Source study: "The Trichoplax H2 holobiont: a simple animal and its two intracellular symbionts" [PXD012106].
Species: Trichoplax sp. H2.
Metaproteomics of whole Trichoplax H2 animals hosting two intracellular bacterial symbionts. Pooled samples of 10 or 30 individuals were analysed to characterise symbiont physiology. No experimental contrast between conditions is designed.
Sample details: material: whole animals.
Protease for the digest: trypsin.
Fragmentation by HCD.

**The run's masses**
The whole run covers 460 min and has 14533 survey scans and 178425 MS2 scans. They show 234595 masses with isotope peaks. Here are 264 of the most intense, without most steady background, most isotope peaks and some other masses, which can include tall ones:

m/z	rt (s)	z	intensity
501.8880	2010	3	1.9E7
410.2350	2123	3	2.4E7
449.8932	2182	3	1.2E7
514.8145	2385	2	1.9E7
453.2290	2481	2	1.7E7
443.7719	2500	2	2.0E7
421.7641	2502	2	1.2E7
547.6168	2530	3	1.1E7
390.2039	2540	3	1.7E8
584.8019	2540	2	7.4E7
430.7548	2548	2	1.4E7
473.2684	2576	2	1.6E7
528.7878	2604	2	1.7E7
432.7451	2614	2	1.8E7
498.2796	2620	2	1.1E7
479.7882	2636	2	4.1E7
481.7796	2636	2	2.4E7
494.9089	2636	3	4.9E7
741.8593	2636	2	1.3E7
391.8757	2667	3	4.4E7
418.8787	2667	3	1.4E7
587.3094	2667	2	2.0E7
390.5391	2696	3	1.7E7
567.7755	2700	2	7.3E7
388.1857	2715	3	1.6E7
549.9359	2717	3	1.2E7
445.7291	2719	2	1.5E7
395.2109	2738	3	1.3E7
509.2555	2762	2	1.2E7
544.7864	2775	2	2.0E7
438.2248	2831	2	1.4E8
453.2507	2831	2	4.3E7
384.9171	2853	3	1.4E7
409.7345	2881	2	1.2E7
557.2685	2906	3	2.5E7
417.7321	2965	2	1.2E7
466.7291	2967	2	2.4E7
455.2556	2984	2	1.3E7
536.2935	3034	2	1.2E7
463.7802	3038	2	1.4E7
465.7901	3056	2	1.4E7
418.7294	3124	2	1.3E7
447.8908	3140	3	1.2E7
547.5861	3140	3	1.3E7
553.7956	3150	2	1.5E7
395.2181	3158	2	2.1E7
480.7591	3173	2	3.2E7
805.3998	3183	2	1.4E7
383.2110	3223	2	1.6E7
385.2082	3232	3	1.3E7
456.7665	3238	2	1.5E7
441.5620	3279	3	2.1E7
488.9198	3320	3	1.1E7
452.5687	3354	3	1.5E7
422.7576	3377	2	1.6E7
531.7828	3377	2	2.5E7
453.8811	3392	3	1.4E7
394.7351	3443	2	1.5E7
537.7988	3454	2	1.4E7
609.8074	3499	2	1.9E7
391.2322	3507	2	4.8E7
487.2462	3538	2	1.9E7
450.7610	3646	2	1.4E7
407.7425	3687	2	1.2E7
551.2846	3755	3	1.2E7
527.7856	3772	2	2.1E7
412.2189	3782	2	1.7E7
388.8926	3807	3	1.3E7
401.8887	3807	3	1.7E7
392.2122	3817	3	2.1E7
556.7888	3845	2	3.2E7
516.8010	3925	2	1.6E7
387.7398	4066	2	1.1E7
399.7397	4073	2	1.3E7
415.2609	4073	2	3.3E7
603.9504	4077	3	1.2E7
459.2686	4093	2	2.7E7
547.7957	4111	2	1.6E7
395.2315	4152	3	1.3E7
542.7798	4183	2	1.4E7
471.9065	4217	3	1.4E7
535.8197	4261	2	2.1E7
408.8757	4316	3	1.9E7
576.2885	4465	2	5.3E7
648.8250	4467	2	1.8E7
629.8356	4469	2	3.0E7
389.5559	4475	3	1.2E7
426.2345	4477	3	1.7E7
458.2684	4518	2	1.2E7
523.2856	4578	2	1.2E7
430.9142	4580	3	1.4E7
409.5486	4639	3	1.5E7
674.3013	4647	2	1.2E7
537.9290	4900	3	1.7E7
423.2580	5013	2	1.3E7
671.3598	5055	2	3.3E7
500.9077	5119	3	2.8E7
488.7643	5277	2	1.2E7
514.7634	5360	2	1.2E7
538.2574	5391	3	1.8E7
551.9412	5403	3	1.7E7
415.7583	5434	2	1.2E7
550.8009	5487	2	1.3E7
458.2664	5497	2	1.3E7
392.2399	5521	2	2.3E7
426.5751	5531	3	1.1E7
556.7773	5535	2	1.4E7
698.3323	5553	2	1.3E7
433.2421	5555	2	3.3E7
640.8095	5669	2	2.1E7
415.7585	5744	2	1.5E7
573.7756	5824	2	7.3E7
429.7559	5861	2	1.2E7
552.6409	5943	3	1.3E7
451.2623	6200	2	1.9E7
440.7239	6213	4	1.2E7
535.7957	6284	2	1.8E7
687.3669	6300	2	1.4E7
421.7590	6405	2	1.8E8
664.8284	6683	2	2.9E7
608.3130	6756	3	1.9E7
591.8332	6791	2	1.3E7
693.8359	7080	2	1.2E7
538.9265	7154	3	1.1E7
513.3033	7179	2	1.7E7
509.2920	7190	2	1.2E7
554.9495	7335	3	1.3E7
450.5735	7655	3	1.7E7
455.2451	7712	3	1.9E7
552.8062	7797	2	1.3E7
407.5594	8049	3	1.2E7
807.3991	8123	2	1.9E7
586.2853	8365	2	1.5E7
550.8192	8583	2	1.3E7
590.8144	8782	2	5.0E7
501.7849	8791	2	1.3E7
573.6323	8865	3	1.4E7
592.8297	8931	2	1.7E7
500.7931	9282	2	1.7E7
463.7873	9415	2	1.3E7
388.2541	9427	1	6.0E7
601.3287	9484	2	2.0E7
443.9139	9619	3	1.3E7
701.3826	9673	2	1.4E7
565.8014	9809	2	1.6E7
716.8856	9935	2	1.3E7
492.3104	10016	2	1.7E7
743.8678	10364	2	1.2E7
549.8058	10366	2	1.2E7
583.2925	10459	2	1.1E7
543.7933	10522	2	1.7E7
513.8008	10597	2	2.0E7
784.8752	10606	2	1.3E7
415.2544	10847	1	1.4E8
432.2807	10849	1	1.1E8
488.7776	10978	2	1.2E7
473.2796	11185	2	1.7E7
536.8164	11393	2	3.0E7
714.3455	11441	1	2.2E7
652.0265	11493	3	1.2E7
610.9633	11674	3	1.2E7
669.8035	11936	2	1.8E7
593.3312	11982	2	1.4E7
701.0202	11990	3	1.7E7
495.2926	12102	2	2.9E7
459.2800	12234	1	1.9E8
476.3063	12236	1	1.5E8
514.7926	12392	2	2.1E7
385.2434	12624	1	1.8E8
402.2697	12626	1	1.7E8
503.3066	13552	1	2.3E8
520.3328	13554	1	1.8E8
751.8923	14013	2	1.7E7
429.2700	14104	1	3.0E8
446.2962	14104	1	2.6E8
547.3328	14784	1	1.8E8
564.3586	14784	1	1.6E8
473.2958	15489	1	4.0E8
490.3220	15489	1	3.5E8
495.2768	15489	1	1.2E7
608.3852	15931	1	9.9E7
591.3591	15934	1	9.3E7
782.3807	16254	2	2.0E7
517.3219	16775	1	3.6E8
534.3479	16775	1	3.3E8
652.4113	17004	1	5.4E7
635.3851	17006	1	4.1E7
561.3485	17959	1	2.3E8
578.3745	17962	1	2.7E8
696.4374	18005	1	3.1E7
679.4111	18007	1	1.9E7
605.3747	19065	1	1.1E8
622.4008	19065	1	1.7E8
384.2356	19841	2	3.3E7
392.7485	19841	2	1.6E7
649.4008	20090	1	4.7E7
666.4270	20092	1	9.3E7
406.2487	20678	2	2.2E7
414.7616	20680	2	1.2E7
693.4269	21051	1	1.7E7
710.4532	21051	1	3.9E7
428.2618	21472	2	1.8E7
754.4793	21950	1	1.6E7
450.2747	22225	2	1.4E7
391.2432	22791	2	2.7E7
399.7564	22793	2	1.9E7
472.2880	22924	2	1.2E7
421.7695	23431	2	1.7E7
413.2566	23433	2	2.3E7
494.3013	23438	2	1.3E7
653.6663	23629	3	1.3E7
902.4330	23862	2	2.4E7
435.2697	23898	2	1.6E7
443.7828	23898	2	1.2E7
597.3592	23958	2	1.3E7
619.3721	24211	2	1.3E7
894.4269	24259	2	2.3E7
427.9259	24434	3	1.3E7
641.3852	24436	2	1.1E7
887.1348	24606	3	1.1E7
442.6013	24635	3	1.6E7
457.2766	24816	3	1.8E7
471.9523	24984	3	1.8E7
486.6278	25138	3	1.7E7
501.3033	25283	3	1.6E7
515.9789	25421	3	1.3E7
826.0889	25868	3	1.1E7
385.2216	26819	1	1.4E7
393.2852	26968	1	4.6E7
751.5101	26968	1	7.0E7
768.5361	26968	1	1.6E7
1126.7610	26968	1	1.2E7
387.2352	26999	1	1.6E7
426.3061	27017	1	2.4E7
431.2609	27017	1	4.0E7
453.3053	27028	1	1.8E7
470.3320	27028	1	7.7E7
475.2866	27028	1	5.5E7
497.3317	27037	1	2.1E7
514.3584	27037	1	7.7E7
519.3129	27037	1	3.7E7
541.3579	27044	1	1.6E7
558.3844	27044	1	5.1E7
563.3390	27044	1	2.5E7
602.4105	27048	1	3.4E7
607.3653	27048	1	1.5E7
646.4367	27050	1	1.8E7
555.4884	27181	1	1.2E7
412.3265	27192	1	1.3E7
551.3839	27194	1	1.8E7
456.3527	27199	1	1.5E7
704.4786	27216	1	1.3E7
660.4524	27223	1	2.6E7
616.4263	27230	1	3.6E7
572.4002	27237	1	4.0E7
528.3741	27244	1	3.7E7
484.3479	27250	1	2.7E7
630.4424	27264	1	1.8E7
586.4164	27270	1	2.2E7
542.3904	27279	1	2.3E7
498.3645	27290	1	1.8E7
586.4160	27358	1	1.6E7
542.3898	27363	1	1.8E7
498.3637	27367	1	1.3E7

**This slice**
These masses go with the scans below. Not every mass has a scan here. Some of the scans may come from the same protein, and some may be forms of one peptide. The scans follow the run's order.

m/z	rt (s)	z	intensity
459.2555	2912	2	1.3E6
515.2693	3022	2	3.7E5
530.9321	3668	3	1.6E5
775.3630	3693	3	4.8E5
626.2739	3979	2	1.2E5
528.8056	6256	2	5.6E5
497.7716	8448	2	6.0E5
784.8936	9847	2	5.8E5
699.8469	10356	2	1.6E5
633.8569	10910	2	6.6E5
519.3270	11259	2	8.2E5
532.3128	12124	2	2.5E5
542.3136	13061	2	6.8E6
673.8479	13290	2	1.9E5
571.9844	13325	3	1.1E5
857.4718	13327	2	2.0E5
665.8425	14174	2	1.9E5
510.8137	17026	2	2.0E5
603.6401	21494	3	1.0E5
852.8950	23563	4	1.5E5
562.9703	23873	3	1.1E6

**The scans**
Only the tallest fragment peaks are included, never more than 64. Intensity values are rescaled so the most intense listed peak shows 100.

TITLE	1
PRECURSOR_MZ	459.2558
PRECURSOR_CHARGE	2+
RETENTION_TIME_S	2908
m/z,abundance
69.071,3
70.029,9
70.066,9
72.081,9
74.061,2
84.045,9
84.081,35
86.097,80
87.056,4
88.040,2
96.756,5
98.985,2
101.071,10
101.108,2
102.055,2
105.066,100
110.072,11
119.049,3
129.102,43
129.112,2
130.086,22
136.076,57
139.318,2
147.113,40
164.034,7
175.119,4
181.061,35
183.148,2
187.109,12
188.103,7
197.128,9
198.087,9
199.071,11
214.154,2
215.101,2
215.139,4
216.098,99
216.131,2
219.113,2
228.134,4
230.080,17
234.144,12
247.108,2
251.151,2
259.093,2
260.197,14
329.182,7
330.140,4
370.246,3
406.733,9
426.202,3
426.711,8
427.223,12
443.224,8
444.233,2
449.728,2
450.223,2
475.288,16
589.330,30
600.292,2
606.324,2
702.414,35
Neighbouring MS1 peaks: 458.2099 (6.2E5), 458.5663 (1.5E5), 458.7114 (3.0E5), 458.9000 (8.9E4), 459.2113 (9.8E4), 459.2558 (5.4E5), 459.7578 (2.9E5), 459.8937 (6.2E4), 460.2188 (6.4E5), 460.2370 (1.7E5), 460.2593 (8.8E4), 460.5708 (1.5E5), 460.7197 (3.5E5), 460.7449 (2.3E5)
Possible sequences: {"SQINSQLK": "confident, 99%"}
What each peak is: 84.045 = imm. Q-NH3, 84.081 = imm. K-NH3, 86.097 = imm. L/I, 87.056 = imm. N, 101.071 = imm. Q, 101.108 = imm. K, 129.102 = y1-H2O, 130.086 = y1-NH3, 147.113 = y1, 188.103 = a2, 198.087 = b2-H2O, 199.071 = b2-NH3, 216.098 = b2, 228.134 = int. IN, 260.197 = y2, 329.182 = b3, 330.140 = int. NSQ, 370.246 = y3-H2O, 406.733 = y7-H2O 2+, 426.202 = b4-NH3, 443.224 = b4, 475.288 = y4, 589.330 = y5, 702.414 = y6

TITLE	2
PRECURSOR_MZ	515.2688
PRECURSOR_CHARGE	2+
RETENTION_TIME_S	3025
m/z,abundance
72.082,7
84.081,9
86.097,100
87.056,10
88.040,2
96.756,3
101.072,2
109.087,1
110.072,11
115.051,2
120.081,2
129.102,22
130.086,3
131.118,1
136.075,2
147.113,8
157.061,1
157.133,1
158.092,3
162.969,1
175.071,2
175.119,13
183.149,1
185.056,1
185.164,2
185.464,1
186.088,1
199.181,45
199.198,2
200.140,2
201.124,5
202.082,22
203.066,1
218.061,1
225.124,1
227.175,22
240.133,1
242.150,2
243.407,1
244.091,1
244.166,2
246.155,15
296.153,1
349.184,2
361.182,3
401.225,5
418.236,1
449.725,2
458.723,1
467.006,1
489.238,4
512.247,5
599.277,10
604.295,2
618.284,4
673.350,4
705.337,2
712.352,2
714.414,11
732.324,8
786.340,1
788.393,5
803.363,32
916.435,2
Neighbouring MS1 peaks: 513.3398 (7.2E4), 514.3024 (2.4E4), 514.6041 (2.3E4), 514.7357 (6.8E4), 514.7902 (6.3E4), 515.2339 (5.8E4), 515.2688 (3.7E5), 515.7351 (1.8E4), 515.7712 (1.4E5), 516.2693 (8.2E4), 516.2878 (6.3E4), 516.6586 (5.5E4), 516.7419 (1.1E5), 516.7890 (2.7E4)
Possible sequences: {"ILANEQDAR": "confident, 99%"}
What each peak is: 86.097 = imm. L/I, 87.056 = imm. N, 88.040 = imm. D, 101.072 = imm. Q, 158.092 = y1-NH3, 175.119 = y1, 186.088 = int. AN, 199.181 = a2, 227.175 = b2, 244.091 = int. NE, 246.155 = y2, 361.182 = y3, 449.725 = y8-H2O 2+, 458.723 = y8 2+, 489.238 = y4, 618.284 = y5, 732.324 = y6, 786.340 = y7-NH3, 803.363 = y7, 916.435 = y8

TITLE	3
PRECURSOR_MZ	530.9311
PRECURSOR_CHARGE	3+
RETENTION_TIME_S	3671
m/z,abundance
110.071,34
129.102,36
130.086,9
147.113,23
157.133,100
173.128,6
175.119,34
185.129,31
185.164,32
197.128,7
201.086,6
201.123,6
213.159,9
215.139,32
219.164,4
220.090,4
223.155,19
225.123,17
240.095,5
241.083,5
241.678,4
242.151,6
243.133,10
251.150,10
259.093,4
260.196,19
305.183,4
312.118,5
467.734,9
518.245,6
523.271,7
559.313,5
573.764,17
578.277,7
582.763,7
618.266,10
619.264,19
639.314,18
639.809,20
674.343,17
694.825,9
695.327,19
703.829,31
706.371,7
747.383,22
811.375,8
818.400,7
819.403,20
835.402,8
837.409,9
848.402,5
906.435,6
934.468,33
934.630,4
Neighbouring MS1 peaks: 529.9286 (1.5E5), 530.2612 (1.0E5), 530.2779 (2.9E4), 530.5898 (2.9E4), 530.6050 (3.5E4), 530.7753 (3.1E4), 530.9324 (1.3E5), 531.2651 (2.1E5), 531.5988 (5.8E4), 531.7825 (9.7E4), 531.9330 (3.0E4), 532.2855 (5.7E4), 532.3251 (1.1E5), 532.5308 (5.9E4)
Possible sequences: {"ALELEEAEKDC(+57.02)KR": "confident, 99%"}
What each peak is: 157.133 = a2, 175.119 = y1, 185.129 = b2, 518.245 = y8 2+, 573.764 = y9-H2O 2+, 578.277 = y4, 582.763 = y9 2+, 639.314 = y10 2+, 639.809 = y10 2+ 13C, 694.825 = y11-H2O 2+, 695.327 = y11-NH3 2+, 703.829 = y11 2+, 706.371 = y5, 835.402 = y6, 906.435 = y7

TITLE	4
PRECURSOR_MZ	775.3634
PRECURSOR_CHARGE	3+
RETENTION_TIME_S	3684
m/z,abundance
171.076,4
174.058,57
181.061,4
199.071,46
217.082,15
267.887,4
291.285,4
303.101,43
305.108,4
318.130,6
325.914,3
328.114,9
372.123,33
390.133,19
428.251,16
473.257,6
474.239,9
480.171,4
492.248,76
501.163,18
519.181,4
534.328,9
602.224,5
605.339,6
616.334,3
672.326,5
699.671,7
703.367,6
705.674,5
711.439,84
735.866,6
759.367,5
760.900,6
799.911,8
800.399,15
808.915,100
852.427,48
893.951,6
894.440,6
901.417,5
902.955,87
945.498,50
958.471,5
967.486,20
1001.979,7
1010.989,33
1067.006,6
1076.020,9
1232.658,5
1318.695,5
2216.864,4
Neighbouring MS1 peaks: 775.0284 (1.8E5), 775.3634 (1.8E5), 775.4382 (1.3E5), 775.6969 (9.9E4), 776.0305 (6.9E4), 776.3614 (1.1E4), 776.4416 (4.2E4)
Possible sequences: no confident match

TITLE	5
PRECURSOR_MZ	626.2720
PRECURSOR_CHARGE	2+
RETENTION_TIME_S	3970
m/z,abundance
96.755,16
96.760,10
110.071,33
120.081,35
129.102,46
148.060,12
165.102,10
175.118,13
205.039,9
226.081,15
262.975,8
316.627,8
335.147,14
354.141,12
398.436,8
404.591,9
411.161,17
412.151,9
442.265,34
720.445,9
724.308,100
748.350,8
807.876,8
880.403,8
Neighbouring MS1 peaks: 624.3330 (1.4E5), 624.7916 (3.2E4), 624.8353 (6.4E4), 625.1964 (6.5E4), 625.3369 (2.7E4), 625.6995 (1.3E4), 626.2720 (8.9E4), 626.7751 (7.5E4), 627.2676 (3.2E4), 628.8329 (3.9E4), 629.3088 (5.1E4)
Possible sequences: {"ENQGVPYEC(+57.02)R": "leaning, 80%", "other": "doubtful, 20%"}
What each peak is: 175.118 = y1, 226.081 = b2-H2O, 335.147 = y2, 354.141 = b3-H2O, 411.161 = b4-H2O, 412.151 = b4-NH3, 724.308 = y5, 880.403 = y7

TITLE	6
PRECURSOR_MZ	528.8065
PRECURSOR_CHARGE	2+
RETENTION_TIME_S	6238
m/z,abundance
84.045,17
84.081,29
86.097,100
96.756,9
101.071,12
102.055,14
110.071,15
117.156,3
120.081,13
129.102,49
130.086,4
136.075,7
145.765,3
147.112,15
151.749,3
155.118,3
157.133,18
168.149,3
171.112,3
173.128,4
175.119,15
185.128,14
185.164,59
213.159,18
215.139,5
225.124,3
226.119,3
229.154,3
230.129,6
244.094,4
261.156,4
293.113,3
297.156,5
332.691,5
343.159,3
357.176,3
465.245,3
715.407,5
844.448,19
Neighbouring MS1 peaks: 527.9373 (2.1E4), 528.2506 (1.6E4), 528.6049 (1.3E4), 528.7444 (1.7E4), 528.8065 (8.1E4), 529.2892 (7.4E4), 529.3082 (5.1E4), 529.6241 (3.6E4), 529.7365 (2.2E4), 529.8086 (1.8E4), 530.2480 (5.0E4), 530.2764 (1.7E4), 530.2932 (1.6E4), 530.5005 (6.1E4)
Possible sequences: {"VLENVQLNK": "fairly confident, 95%"}
What each peak is: 84.045 = imm. E-H2O, 84.081 = imm. K-NH3, 86.097 = imm. L/I, 101.071 = imm. Q, 102.055 = imm. E, 129.102 = y1-H2O, 130.086 = y1-NH3, 147.112 = y1, 185.164 = a2, 213.159 = b2, 244.094 = int. EN, 261.156 = y2, 343.159 = int. ENV, 357.176 = int. LEN, 715.407 = y6, 844.448 = y7

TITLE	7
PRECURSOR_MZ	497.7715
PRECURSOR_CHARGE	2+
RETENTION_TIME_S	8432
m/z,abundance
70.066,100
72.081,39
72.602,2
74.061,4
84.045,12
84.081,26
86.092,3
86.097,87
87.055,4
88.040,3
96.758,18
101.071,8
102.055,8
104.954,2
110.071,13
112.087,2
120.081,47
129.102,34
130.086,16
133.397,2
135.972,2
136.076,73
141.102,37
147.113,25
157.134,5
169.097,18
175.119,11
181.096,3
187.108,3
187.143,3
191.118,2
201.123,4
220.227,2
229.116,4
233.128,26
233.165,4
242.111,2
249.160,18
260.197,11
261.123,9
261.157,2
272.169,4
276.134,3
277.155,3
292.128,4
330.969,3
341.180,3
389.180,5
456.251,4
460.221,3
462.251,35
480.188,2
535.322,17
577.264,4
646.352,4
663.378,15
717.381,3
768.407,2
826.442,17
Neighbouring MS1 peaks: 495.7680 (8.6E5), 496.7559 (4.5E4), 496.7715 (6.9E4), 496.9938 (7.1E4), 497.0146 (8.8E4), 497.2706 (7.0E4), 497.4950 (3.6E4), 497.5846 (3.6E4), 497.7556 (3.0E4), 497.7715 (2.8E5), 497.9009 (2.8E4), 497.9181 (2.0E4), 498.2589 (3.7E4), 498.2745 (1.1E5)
Possible sequences: {"APYQFQLK": "confident, 99%"}
What each peak is: 70.066 = imm. P, 84.045 = imm. Q-NH3, 84.081 = imm. K-NH3, 86.097 = imm. L/I, 101.071 = imm. Q, 120.081 = imm. F, 129.102 = y1-H2O, 130.086 = y1-NH3, 136.076 = imm. Y, 141.102 = a2, 147.113 = y1, 169.097 = b2, 233.128 = int. PY-CO, 260.197 = y2, 261.123 = int. PY, 276.134 = int. QF, 292.128 = int. YQ, 389.180 = int. PYQ, 460.221 = b4, 462.251 = y7 2+, 535.322 = y4, 646.352 = y5-NH3, 663.378 = y5, 826.442 = y6

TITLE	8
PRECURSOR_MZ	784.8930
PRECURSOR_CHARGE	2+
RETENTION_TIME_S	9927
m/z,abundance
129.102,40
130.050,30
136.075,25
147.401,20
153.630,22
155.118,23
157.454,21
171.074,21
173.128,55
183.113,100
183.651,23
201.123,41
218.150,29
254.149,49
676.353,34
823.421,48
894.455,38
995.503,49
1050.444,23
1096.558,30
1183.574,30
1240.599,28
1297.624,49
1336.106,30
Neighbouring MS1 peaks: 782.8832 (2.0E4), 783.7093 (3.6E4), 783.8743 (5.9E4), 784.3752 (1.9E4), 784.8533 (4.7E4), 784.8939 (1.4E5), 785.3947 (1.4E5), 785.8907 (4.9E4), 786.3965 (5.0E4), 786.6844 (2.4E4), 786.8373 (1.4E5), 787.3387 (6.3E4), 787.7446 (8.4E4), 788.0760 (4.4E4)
Possible sequences: {"LSAGGSTTAFEESIAK": "confident, 99%"}
What each peak is: 129.102 = y1-H2O, 173.128 = a2, 183.113 = b2-H2O, 201.123 = b2, 218.150 = y2, 254.149 = b3-H2O, 676.353 = y6, 823.421 = y7, 894.455 = y8, 995.503 = y9, 1096.558 = y10, 1183.574 = y11, 1240.599 = y12, 1297.624 = y13

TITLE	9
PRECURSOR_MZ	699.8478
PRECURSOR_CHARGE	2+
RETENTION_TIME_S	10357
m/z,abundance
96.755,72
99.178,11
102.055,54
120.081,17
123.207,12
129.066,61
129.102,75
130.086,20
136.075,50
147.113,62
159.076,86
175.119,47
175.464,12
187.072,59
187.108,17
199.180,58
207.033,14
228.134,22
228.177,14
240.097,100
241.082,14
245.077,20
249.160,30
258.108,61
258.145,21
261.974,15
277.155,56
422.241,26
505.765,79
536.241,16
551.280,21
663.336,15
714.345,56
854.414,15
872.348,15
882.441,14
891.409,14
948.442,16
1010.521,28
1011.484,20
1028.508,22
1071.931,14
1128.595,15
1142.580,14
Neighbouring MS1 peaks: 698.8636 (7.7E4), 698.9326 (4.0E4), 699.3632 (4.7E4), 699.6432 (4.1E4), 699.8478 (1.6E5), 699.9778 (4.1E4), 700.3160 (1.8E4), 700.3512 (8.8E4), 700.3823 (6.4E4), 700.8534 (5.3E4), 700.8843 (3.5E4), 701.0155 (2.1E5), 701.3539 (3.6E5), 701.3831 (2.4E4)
Possible sequences: {"EQLNSIYEFQK": "confident, 99%"}
What each peak is: 102.055 = a1, 120.081 = imm. F, 129.102 = y1-H2O, 130.086 = y1-NH3, 136.075 = imm. Y, 147.113 = y1, 240.097 = b2-H2O, 241.082 = b2-NH3, 258.108 = b2, 258.145 = y2-NH3, 422.241 = y3, 551.280 = y4, 714.345 = y5, 1011.484 = y8-NH3, 1028.508 = y8

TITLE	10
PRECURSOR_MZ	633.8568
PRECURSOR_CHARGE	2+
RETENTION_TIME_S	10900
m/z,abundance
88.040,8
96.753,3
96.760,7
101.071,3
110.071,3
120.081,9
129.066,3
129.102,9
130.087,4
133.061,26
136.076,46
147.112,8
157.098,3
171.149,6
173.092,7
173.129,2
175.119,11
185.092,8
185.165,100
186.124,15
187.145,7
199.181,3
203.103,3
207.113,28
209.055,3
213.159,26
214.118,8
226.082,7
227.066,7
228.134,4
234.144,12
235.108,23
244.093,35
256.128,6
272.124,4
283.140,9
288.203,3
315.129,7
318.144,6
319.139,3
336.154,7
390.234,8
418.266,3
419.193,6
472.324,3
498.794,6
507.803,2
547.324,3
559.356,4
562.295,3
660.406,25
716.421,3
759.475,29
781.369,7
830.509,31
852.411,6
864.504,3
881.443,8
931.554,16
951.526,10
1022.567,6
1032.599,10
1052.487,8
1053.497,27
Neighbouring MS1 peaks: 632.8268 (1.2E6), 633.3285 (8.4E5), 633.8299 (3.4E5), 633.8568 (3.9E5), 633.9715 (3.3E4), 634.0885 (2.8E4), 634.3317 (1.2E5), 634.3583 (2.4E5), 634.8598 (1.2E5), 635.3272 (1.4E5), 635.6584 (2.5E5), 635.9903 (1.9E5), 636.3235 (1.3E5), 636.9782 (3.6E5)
Possible sequences: {"YATTAVTSAILR": "confident, 99%"}
What each peak is: 136.076 = imm. Y, 175.119 = y1, 207.113 = a2, 235.108 = b2, 288.203 = y2, 318.144 = b3-H2O, 336.154 = b3, 419.193 = b4-H2O, 472.324 = y4, 507.803 = y10-H2O 2+, 559.356 = y5, 660.406 = y6, 759.475 = y7, 830.509 = y8, 931.554 = y9, 1032.599 = y10

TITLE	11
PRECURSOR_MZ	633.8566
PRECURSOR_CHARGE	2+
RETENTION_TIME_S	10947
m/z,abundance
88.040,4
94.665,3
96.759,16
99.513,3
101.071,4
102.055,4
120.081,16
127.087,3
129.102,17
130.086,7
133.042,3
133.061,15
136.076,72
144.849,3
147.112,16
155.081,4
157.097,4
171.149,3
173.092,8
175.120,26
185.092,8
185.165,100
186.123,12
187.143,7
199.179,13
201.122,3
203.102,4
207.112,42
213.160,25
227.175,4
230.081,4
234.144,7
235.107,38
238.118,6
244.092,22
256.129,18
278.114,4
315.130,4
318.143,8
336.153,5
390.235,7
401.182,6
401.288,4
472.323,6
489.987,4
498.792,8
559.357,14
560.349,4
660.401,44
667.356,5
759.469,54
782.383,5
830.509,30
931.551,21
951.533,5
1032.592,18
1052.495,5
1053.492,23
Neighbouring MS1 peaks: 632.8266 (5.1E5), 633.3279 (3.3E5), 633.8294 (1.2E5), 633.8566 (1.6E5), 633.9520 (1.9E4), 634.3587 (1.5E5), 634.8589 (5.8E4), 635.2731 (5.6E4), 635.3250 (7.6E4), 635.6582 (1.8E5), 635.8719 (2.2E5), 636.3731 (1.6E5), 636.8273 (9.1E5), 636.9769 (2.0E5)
Same precursor as scan 10. Recurring here: scan 10's y1, y4, y5, y6, y7, y8, y9 and y10.
Possible sequences: {"YATTAVTSAILR": "confident, 99%"}
What each peak is: 136.076 = imm. Y, 155.081 = int. AT-H2O, 173.092 = int. AT, 175.120 = y1, 185.092 = int. TT-H2O, 199.179 = int. IL-CO, 201.122 = int. VT, 203.102 = int. TT, 207.112 = a2, 227.175 = int. IL, 235.107 = b2, 318.143 = b3-H2O, 336.153 = b3, 401.288 = y3, 472.323 = y4, 559.357 = y5, 660.401 = y6, 759.469 = y7, 830.509 = y8, 931.551 = y9, 1032.592 = y10

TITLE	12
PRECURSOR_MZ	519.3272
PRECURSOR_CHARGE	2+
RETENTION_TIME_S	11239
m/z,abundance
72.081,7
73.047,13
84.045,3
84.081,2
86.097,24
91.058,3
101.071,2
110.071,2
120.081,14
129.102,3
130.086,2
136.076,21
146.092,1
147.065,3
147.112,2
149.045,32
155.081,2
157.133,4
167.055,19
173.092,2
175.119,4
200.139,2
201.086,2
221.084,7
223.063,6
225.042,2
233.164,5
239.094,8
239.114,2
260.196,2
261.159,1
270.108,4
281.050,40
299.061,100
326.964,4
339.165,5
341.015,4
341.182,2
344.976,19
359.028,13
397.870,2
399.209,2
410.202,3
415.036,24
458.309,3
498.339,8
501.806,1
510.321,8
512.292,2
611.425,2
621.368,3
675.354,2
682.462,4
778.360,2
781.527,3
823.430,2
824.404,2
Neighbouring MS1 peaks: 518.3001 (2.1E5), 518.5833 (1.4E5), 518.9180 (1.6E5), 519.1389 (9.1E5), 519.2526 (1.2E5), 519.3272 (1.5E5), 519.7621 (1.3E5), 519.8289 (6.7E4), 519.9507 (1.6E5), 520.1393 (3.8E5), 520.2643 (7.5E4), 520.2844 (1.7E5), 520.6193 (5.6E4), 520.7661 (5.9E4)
Possible sequences: {"QQVAIPIIR": "confident, 99%"}
What each peak is: 72.081 = imm. V, 84.045 = imm. Q-NH3, 86.097 = imm. L/I, 101.071 = a1, 175.119 = y1, 239.114 = b2-H2O, 339.165 = b3-NH3, 410.202 = b4-NH3, 498.339 = y4, 510.321 = parent-H2O 2+, 611.425 = y5, 682.462 = y6, 781.527 = y7

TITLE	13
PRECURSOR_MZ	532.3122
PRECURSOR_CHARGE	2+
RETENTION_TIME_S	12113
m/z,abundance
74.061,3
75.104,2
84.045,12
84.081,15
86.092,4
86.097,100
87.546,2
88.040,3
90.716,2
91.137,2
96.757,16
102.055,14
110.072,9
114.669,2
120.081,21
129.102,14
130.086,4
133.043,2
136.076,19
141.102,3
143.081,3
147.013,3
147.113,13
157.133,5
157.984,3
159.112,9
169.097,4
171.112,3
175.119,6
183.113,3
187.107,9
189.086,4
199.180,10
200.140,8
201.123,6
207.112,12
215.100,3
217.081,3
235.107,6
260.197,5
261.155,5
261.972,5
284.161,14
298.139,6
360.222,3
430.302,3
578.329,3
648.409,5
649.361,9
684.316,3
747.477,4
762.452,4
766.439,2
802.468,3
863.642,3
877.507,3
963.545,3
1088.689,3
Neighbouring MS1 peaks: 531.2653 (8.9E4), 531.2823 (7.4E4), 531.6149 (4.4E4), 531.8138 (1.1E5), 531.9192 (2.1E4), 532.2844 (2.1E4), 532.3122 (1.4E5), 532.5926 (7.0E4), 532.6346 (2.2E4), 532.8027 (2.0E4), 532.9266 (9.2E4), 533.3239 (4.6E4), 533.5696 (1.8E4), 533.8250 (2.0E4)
Possible sequences: {"STIIAFAVGGK": "confident, 99%"}
What each peak is: 74.061 = imm. T, 84.081 = imm. K-NH3, 86.097 = imm. L/I, 120.081 = imm. F, 129.102 = y1-H2O, 130.086 = y1-NH3, 147.113 = y1, 171.112 = int. AV, 187.107 = y2-NH3, 189.086 = b2, 261.155 = y3, 284.161 = b3-H2O, 360.222 = y4, 578.329 = y6, 649.361 = y7, 762.452 = y8
Probably mixed in: VSEVAFGIIK (2+), giving 260.197 = y2, 430.302 = y4, 648.409 = y6, 747.477 = y7, 963.545 = y9

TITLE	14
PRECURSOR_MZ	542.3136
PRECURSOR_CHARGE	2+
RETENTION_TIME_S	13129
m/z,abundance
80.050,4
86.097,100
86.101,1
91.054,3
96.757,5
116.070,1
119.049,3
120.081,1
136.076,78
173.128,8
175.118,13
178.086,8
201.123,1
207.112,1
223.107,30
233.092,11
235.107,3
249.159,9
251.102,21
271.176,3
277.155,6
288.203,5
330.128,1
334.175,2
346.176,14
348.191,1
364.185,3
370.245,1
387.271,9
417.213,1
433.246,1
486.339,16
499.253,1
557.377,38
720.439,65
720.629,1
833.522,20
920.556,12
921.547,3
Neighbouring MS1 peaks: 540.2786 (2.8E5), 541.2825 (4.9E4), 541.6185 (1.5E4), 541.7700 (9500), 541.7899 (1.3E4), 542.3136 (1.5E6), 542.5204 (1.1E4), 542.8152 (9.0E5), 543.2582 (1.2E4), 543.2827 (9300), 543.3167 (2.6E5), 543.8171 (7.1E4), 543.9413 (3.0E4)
Possible sequences: unknown

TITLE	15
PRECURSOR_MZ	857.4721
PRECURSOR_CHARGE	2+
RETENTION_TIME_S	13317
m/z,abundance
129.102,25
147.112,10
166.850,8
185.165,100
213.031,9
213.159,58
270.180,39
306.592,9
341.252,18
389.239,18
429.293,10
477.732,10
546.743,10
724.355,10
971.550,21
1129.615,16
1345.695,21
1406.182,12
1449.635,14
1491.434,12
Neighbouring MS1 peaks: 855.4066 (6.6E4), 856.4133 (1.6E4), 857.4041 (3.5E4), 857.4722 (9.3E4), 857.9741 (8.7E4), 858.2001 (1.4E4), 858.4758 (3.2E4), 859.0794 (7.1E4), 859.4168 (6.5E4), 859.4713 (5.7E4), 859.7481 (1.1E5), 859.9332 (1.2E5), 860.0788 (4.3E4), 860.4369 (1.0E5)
Possible sequences: {"IVGVDTSALNNQIIEK": "fairly confident, 90%"}
What each peak is: 129.102 = y1-H2O, 147.112 = y1, 185.165 = a2, 213.159 = b2, 270.180 = b3, 389.239 = y3, 971.550 = y8, 1129.615 = y10, 1345.695 = y12

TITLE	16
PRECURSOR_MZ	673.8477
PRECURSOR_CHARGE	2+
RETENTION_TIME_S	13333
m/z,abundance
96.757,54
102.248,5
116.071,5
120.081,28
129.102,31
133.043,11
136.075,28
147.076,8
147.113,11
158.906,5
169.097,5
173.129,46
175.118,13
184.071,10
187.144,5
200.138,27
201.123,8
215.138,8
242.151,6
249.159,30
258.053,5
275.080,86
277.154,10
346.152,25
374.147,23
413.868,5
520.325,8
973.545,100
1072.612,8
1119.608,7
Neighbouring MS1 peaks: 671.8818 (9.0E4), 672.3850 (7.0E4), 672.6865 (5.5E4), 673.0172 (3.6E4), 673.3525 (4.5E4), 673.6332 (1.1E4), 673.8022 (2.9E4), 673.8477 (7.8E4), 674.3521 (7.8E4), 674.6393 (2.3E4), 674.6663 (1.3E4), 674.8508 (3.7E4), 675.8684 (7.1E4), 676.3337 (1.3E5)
Possible sequences: {"C(+57.02)NVPLQDFVVR": "fairly confident, 90%"}
What each peak is: 120.081 = imm. F, 133.043 = a1, 175.118 = y1, 242.151 = int. LQ, 258.053 = b2-NH3, 275.080 = b2, 346.152 = a3, 374.147 = b3, 520.325 = y4, 973.545 = y8, 1072.612 = y9

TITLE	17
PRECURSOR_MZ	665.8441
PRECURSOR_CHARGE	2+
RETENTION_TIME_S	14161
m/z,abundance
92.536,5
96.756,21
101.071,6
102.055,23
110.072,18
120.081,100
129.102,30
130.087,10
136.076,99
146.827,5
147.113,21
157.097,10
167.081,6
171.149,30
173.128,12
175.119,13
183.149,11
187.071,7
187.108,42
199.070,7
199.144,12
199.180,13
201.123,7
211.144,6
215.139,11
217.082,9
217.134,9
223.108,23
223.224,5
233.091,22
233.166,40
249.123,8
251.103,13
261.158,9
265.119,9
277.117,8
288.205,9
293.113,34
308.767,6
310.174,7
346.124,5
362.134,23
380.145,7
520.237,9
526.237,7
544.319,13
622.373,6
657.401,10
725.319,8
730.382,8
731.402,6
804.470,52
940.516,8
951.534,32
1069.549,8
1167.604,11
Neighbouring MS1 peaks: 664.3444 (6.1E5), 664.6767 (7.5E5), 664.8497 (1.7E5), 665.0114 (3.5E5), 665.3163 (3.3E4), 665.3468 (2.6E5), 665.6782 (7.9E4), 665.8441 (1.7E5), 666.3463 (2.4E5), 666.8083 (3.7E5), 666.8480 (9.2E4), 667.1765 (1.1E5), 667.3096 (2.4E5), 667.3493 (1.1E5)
Possible sequences: {"YSEFFLQQIR": "confident, 99%"}
What each peak is: 101.071 = imm. Q, 102.055 = imm. E, 120.081 = imm. F, 136.076 = imm. Y, 175.119 = y1, 199.070 = int. SE-H2O, 217.082 = int. SE, 223.108 = a2, 233.091 = b2-H2O, 233.166 = int. FL-CO, 249.123 = int. EF-CO, 251.103 = b2, 261.158 = int. FL, 277.117 = int. EF, 288.205 = y2, 362.134 = b3-H2O, 380.145 = b3, 544.319 = y4, 657.401 = y5, 804.470 = y6, 951.534 = y7, 1167.604 = y9

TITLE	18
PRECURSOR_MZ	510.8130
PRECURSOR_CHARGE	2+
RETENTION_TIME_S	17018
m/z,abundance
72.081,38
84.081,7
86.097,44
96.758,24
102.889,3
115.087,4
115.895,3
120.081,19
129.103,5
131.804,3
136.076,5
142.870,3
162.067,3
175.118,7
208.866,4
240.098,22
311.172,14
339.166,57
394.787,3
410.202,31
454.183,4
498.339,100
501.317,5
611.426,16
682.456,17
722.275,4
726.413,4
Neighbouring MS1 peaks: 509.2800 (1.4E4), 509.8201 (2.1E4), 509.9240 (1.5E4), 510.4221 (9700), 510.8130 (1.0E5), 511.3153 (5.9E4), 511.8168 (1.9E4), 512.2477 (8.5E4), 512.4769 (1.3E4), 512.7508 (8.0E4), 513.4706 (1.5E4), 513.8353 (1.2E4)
Compared with scan 12, the neutral mass is about 17.03 Da lighter. The peaks in common include scan 12's y1, y4, y5 and y6.
Possible sequences: {"(-17.03)-QQVAIPIIR": "confident, 99%"}
What each peak is: 72.081 = imm. V, 86.097 = imm. L/I, 175.118 = y1, 240.098 = b2, 311.172 = a3, 339.166 = b3, 410.202 = b4, 498.339 = y4, 611.426 = y5, 682.456 = y6

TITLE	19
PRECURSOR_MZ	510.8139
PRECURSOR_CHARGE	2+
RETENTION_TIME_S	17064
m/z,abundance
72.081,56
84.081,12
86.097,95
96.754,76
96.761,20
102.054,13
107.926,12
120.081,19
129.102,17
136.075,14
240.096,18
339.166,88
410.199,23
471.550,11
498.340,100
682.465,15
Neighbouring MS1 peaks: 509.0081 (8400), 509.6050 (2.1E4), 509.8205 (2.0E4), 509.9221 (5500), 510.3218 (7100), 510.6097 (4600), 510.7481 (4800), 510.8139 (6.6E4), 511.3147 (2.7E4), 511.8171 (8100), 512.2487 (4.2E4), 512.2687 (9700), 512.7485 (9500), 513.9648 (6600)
Same precursor as scan 18. The peaks in common include scan 18's b2, b3, b4, y4 and y6.
Possible sequences: {"(-17.03)-QQVAIPIIR": "confident, 99%"}
What each peak is: 72.081 = imm. V, 86.097 = imm. L/I, 240.096 = b2, 339.166 = b3, 410.199 = b4, 498.340 = y4, 682.465 = y6

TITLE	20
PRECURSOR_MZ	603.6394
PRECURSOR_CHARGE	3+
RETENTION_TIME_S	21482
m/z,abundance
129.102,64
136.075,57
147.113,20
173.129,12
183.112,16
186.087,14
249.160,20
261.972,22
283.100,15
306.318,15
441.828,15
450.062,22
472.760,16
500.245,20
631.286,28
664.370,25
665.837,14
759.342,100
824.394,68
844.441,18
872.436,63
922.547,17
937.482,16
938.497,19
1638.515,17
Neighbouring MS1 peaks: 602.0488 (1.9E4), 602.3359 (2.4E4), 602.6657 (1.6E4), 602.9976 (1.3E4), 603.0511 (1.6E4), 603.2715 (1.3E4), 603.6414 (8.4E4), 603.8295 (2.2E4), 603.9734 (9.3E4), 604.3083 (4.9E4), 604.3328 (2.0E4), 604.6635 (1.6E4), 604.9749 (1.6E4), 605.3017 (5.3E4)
Possible sequences: {"RVDEMQILC(+57.02)EAGFIK": "confident, 99%"}
What each peak is: 129.102 = y1-H2O, 147.113 = y1, 500.245 = b4, 631.286 = b5, 664.370 = y6, 759.342 = b6, 824.394 = y7, 872.436 = b7, 937.482 = y8

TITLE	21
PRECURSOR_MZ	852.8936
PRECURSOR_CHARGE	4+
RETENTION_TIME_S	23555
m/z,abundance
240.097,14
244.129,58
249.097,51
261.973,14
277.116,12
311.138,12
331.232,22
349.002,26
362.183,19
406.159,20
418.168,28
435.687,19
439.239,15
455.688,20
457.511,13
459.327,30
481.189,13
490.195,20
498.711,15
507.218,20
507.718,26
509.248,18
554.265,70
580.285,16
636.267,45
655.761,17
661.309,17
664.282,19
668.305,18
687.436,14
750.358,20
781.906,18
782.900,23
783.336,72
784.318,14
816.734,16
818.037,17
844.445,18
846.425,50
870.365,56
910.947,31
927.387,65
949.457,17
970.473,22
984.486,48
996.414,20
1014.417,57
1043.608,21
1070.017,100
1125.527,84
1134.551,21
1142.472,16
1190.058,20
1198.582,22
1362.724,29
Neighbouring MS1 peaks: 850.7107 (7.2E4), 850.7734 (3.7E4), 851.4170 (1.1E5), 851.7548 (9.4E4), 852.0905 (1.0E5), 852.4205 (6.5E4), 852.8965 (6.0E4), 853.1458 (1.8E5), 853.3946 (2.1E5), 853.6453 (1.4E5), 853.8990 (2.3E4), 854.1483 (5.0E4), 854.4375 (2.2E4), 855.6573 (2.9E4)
Possible sequences: {"RAPNDNDSGSQQGNFEEAETSMNELIDKLAK": "leaning, 75%", "other": "doubtful, 25%"}
What each peak is: 244.129 = int. DK, 277.116 = int. FE, 331.232 = y3, 406.159 = int. FEE, 435.687 = b8 2+, 439.239 = b4, 455.688 = b9-NH3 2+, 459.327 = y4, 498.711 = b10-H2O 2+, 507.718 = b10 2+, 554.265 = b5, 664.282 = b13 2+, 668.305 = b6, 687.436 = y6, 781.906 = y14 2+, 783.336 = b7, 846.425 = y15 2+, 870.365 = b8, 910.947 = y16 2+, 927.387 = b9, 984.486 = y17 2+, 996.414 = b10-H2O, 1014.417 = b10, 1043.608 = y9, 1070.017 = y19 2+, 1125.527 = y20-NH3 2+, 1142.472 = b11, 1362.724 = y12

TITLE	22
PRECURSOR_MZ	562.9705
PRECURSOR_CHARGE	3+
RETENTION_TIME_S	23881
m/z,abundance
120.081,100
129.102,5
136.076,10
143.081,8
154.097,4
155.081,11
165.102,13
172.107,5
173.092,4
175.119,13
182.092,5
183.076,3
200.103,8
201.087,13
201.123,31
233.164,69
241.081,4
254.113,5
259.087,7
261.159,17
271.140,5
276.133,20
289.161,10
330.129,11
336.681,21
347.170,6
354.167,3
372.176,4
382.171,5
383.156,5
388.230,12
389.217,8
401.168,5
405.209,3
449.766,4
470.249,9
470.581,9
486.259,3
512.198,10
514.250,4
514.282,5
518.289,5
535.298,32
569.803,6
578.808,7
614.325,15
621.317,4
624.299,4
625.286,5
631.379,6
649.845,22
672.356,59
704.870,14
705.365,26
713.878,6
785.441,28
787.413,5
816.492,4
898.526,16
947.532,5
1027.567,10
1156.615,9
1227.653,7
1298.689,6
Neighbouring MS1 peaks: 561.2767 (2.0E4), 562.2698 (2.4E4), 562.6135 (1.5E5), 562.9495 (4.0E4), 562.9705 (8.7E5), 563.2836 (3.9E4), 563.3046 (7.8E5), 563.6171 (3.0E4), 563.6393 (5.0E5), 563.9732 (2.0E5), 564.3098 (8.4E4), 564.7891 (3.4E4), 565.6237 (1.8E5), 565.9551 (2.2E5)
Possible sequences: {"IFQAAEELIHFVNR": "confident, 99%"}
What each peak is: 120.081 = imm. F, 143.081 = int. AA, 172.107 = int. QA-CO, 173.092 = int. AE-CO, 175.119 = y1, 183.076 = int. AE-H2O, 200.103 = int. QA, 201.087 = int. AE, 233.164 = a2, 261.159 = b2, 271.140 = int. QAA, 276.133 = int. FQ, 289.161 = y2, 330.129 = int. AEE, 336.681 = y5 2+, 347.170 = int. FQA, 354.167 = int. EEL-H2O, 372.176 = int. EEL, 388.230 = y3, 389.217 = b3, 401.168 = int. AAEE, 449.766 = y7 2+, 514.282 = y8 2+, 535.298 = y4, 569.803 = y9-H2O 2+, 578.808 = y9 2+, 614.325 = y10 2+, 649.845 = y11 2+, 672.356 = y5, 704.870 = y12-H2O 2+, 705.365 = y12-NH3 2+, 713.878 = y12 2+, 785.441 = y6, 787.413 = y13 2+, 898.526 = y7, 1027.567 = y8, 1156.615 = y9, 1227.653 = y10, 1298.689 = y11

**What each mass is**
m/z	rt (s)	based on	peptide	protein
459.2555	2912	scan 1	SQINSQLK	Eukaryotic translation initiation factor 3 subunit L (B3RPY6)
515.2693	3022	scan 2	ILANEQDAR	RIB43A-like with coiled-coils protein 2 (B3RXY1)
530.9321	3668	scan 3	ALELEEAEKDC(+57.02)KR	RIB43A-like with coiled-coils protein 2 (B3RXY1)
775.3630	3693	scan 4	unassigned	-
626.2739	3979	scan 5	ENQGVPYEC(+57.02)R (uncertain)	Cytochrome c oxidase assembly factor 5 (B3S9Q7), if the peptide is right
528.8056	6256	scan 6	VLENVQLNK	Eukaryotic translation initiation factor 3 subunit L (B3RPY6)
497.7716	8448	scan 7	APYQFQLK	Eukaryotic translation initiation factor 3 subunit L (B3RPY6)
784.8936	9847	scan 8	LSAGGSTTAFEESIAK	Aspartyl aminopeptidase (B3RME0)
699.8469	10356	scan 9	EQLNSIYEFQK	RIB43A-like with coiled-coils protein 2 (B3RXY1)
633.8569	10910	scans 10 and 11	YATTAVTSAILR	Aspartyl aminopeptidase (B3RME0)
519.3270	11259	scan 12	QQVAIPIIR	Eukaryotic translation initiation factor 3 subunit L (B3RPY6)
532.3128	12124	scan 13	STIIAFAVGGK	Aspartyl aminopeptidase (B3RME0)
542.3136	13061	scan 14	unassigned	-
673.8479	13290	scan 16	C(+57.02)NVPLQDFVVR	Aspartyl aminopeptidase (B3RME0)
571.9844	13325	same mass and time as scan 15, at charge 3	IVGVDTSALNNQIIEK	RIB43A-like with coiled-coils protein 2 (B3RXY1)
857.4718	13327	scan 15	IVGVDTSALNNQIIEK	RIB43A-like with coiled-coils protein 2 (B3RXY1)
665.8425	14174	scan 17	YSEFFLQQIR	Eukaryotic translation initiation factor 3 subunit L (B3RPY6)
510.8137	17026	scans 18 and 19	(-17.03)-QQVAIPIIR	Eukaryotic translation initiation factor 3 subunit L (B3RPY6)
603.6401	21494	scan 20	RVDEMQILC(+57.02)EAGFIK	Eukaryotic translation initiation factor 3 subunit L (B3RPY6)
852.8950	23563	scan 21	RAPNDNDSGSQQGNFEEAETSMNELIDKLAK (uncertain)	-
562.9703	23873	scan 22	IFQAAEELIHFVNR	Aspartyl aminopeptidase (B3RME0)

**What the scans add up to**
- Scans 1, 6, 7, 12, 17, 18, 19 and 20: 6 peptides of Eukaryotic translation initiation factor 3 subunit L (TRIADDRAFT_63682, B3RPY6, Trichoplax adhaerens). These scans cover residues 129-143, 264-271, 319-327, 436-443, 451-459 and 537-546 of its 564 residues.
- Scans 2, 3, 9 and 15: 4 peptides of RIB43A-like with coiled-coils protein 2 (TRIADDRAFT_56369, B3RXY1, Trichoplax adhaerens). These scans cover residues 37-52, 195-207, 279-289 and 344-352 of its 378 residues.
- Scans 8, 10, 11, 13, 16 and 22: 5 peptides of Aspartyl aminopeptidase (TRIADDRAFT_37272, B3RME0, Trichoplax adhaerens). These scans cover residues 5-18, 62-72, 314-329, 371-382 and 388-398 of its 466 residues.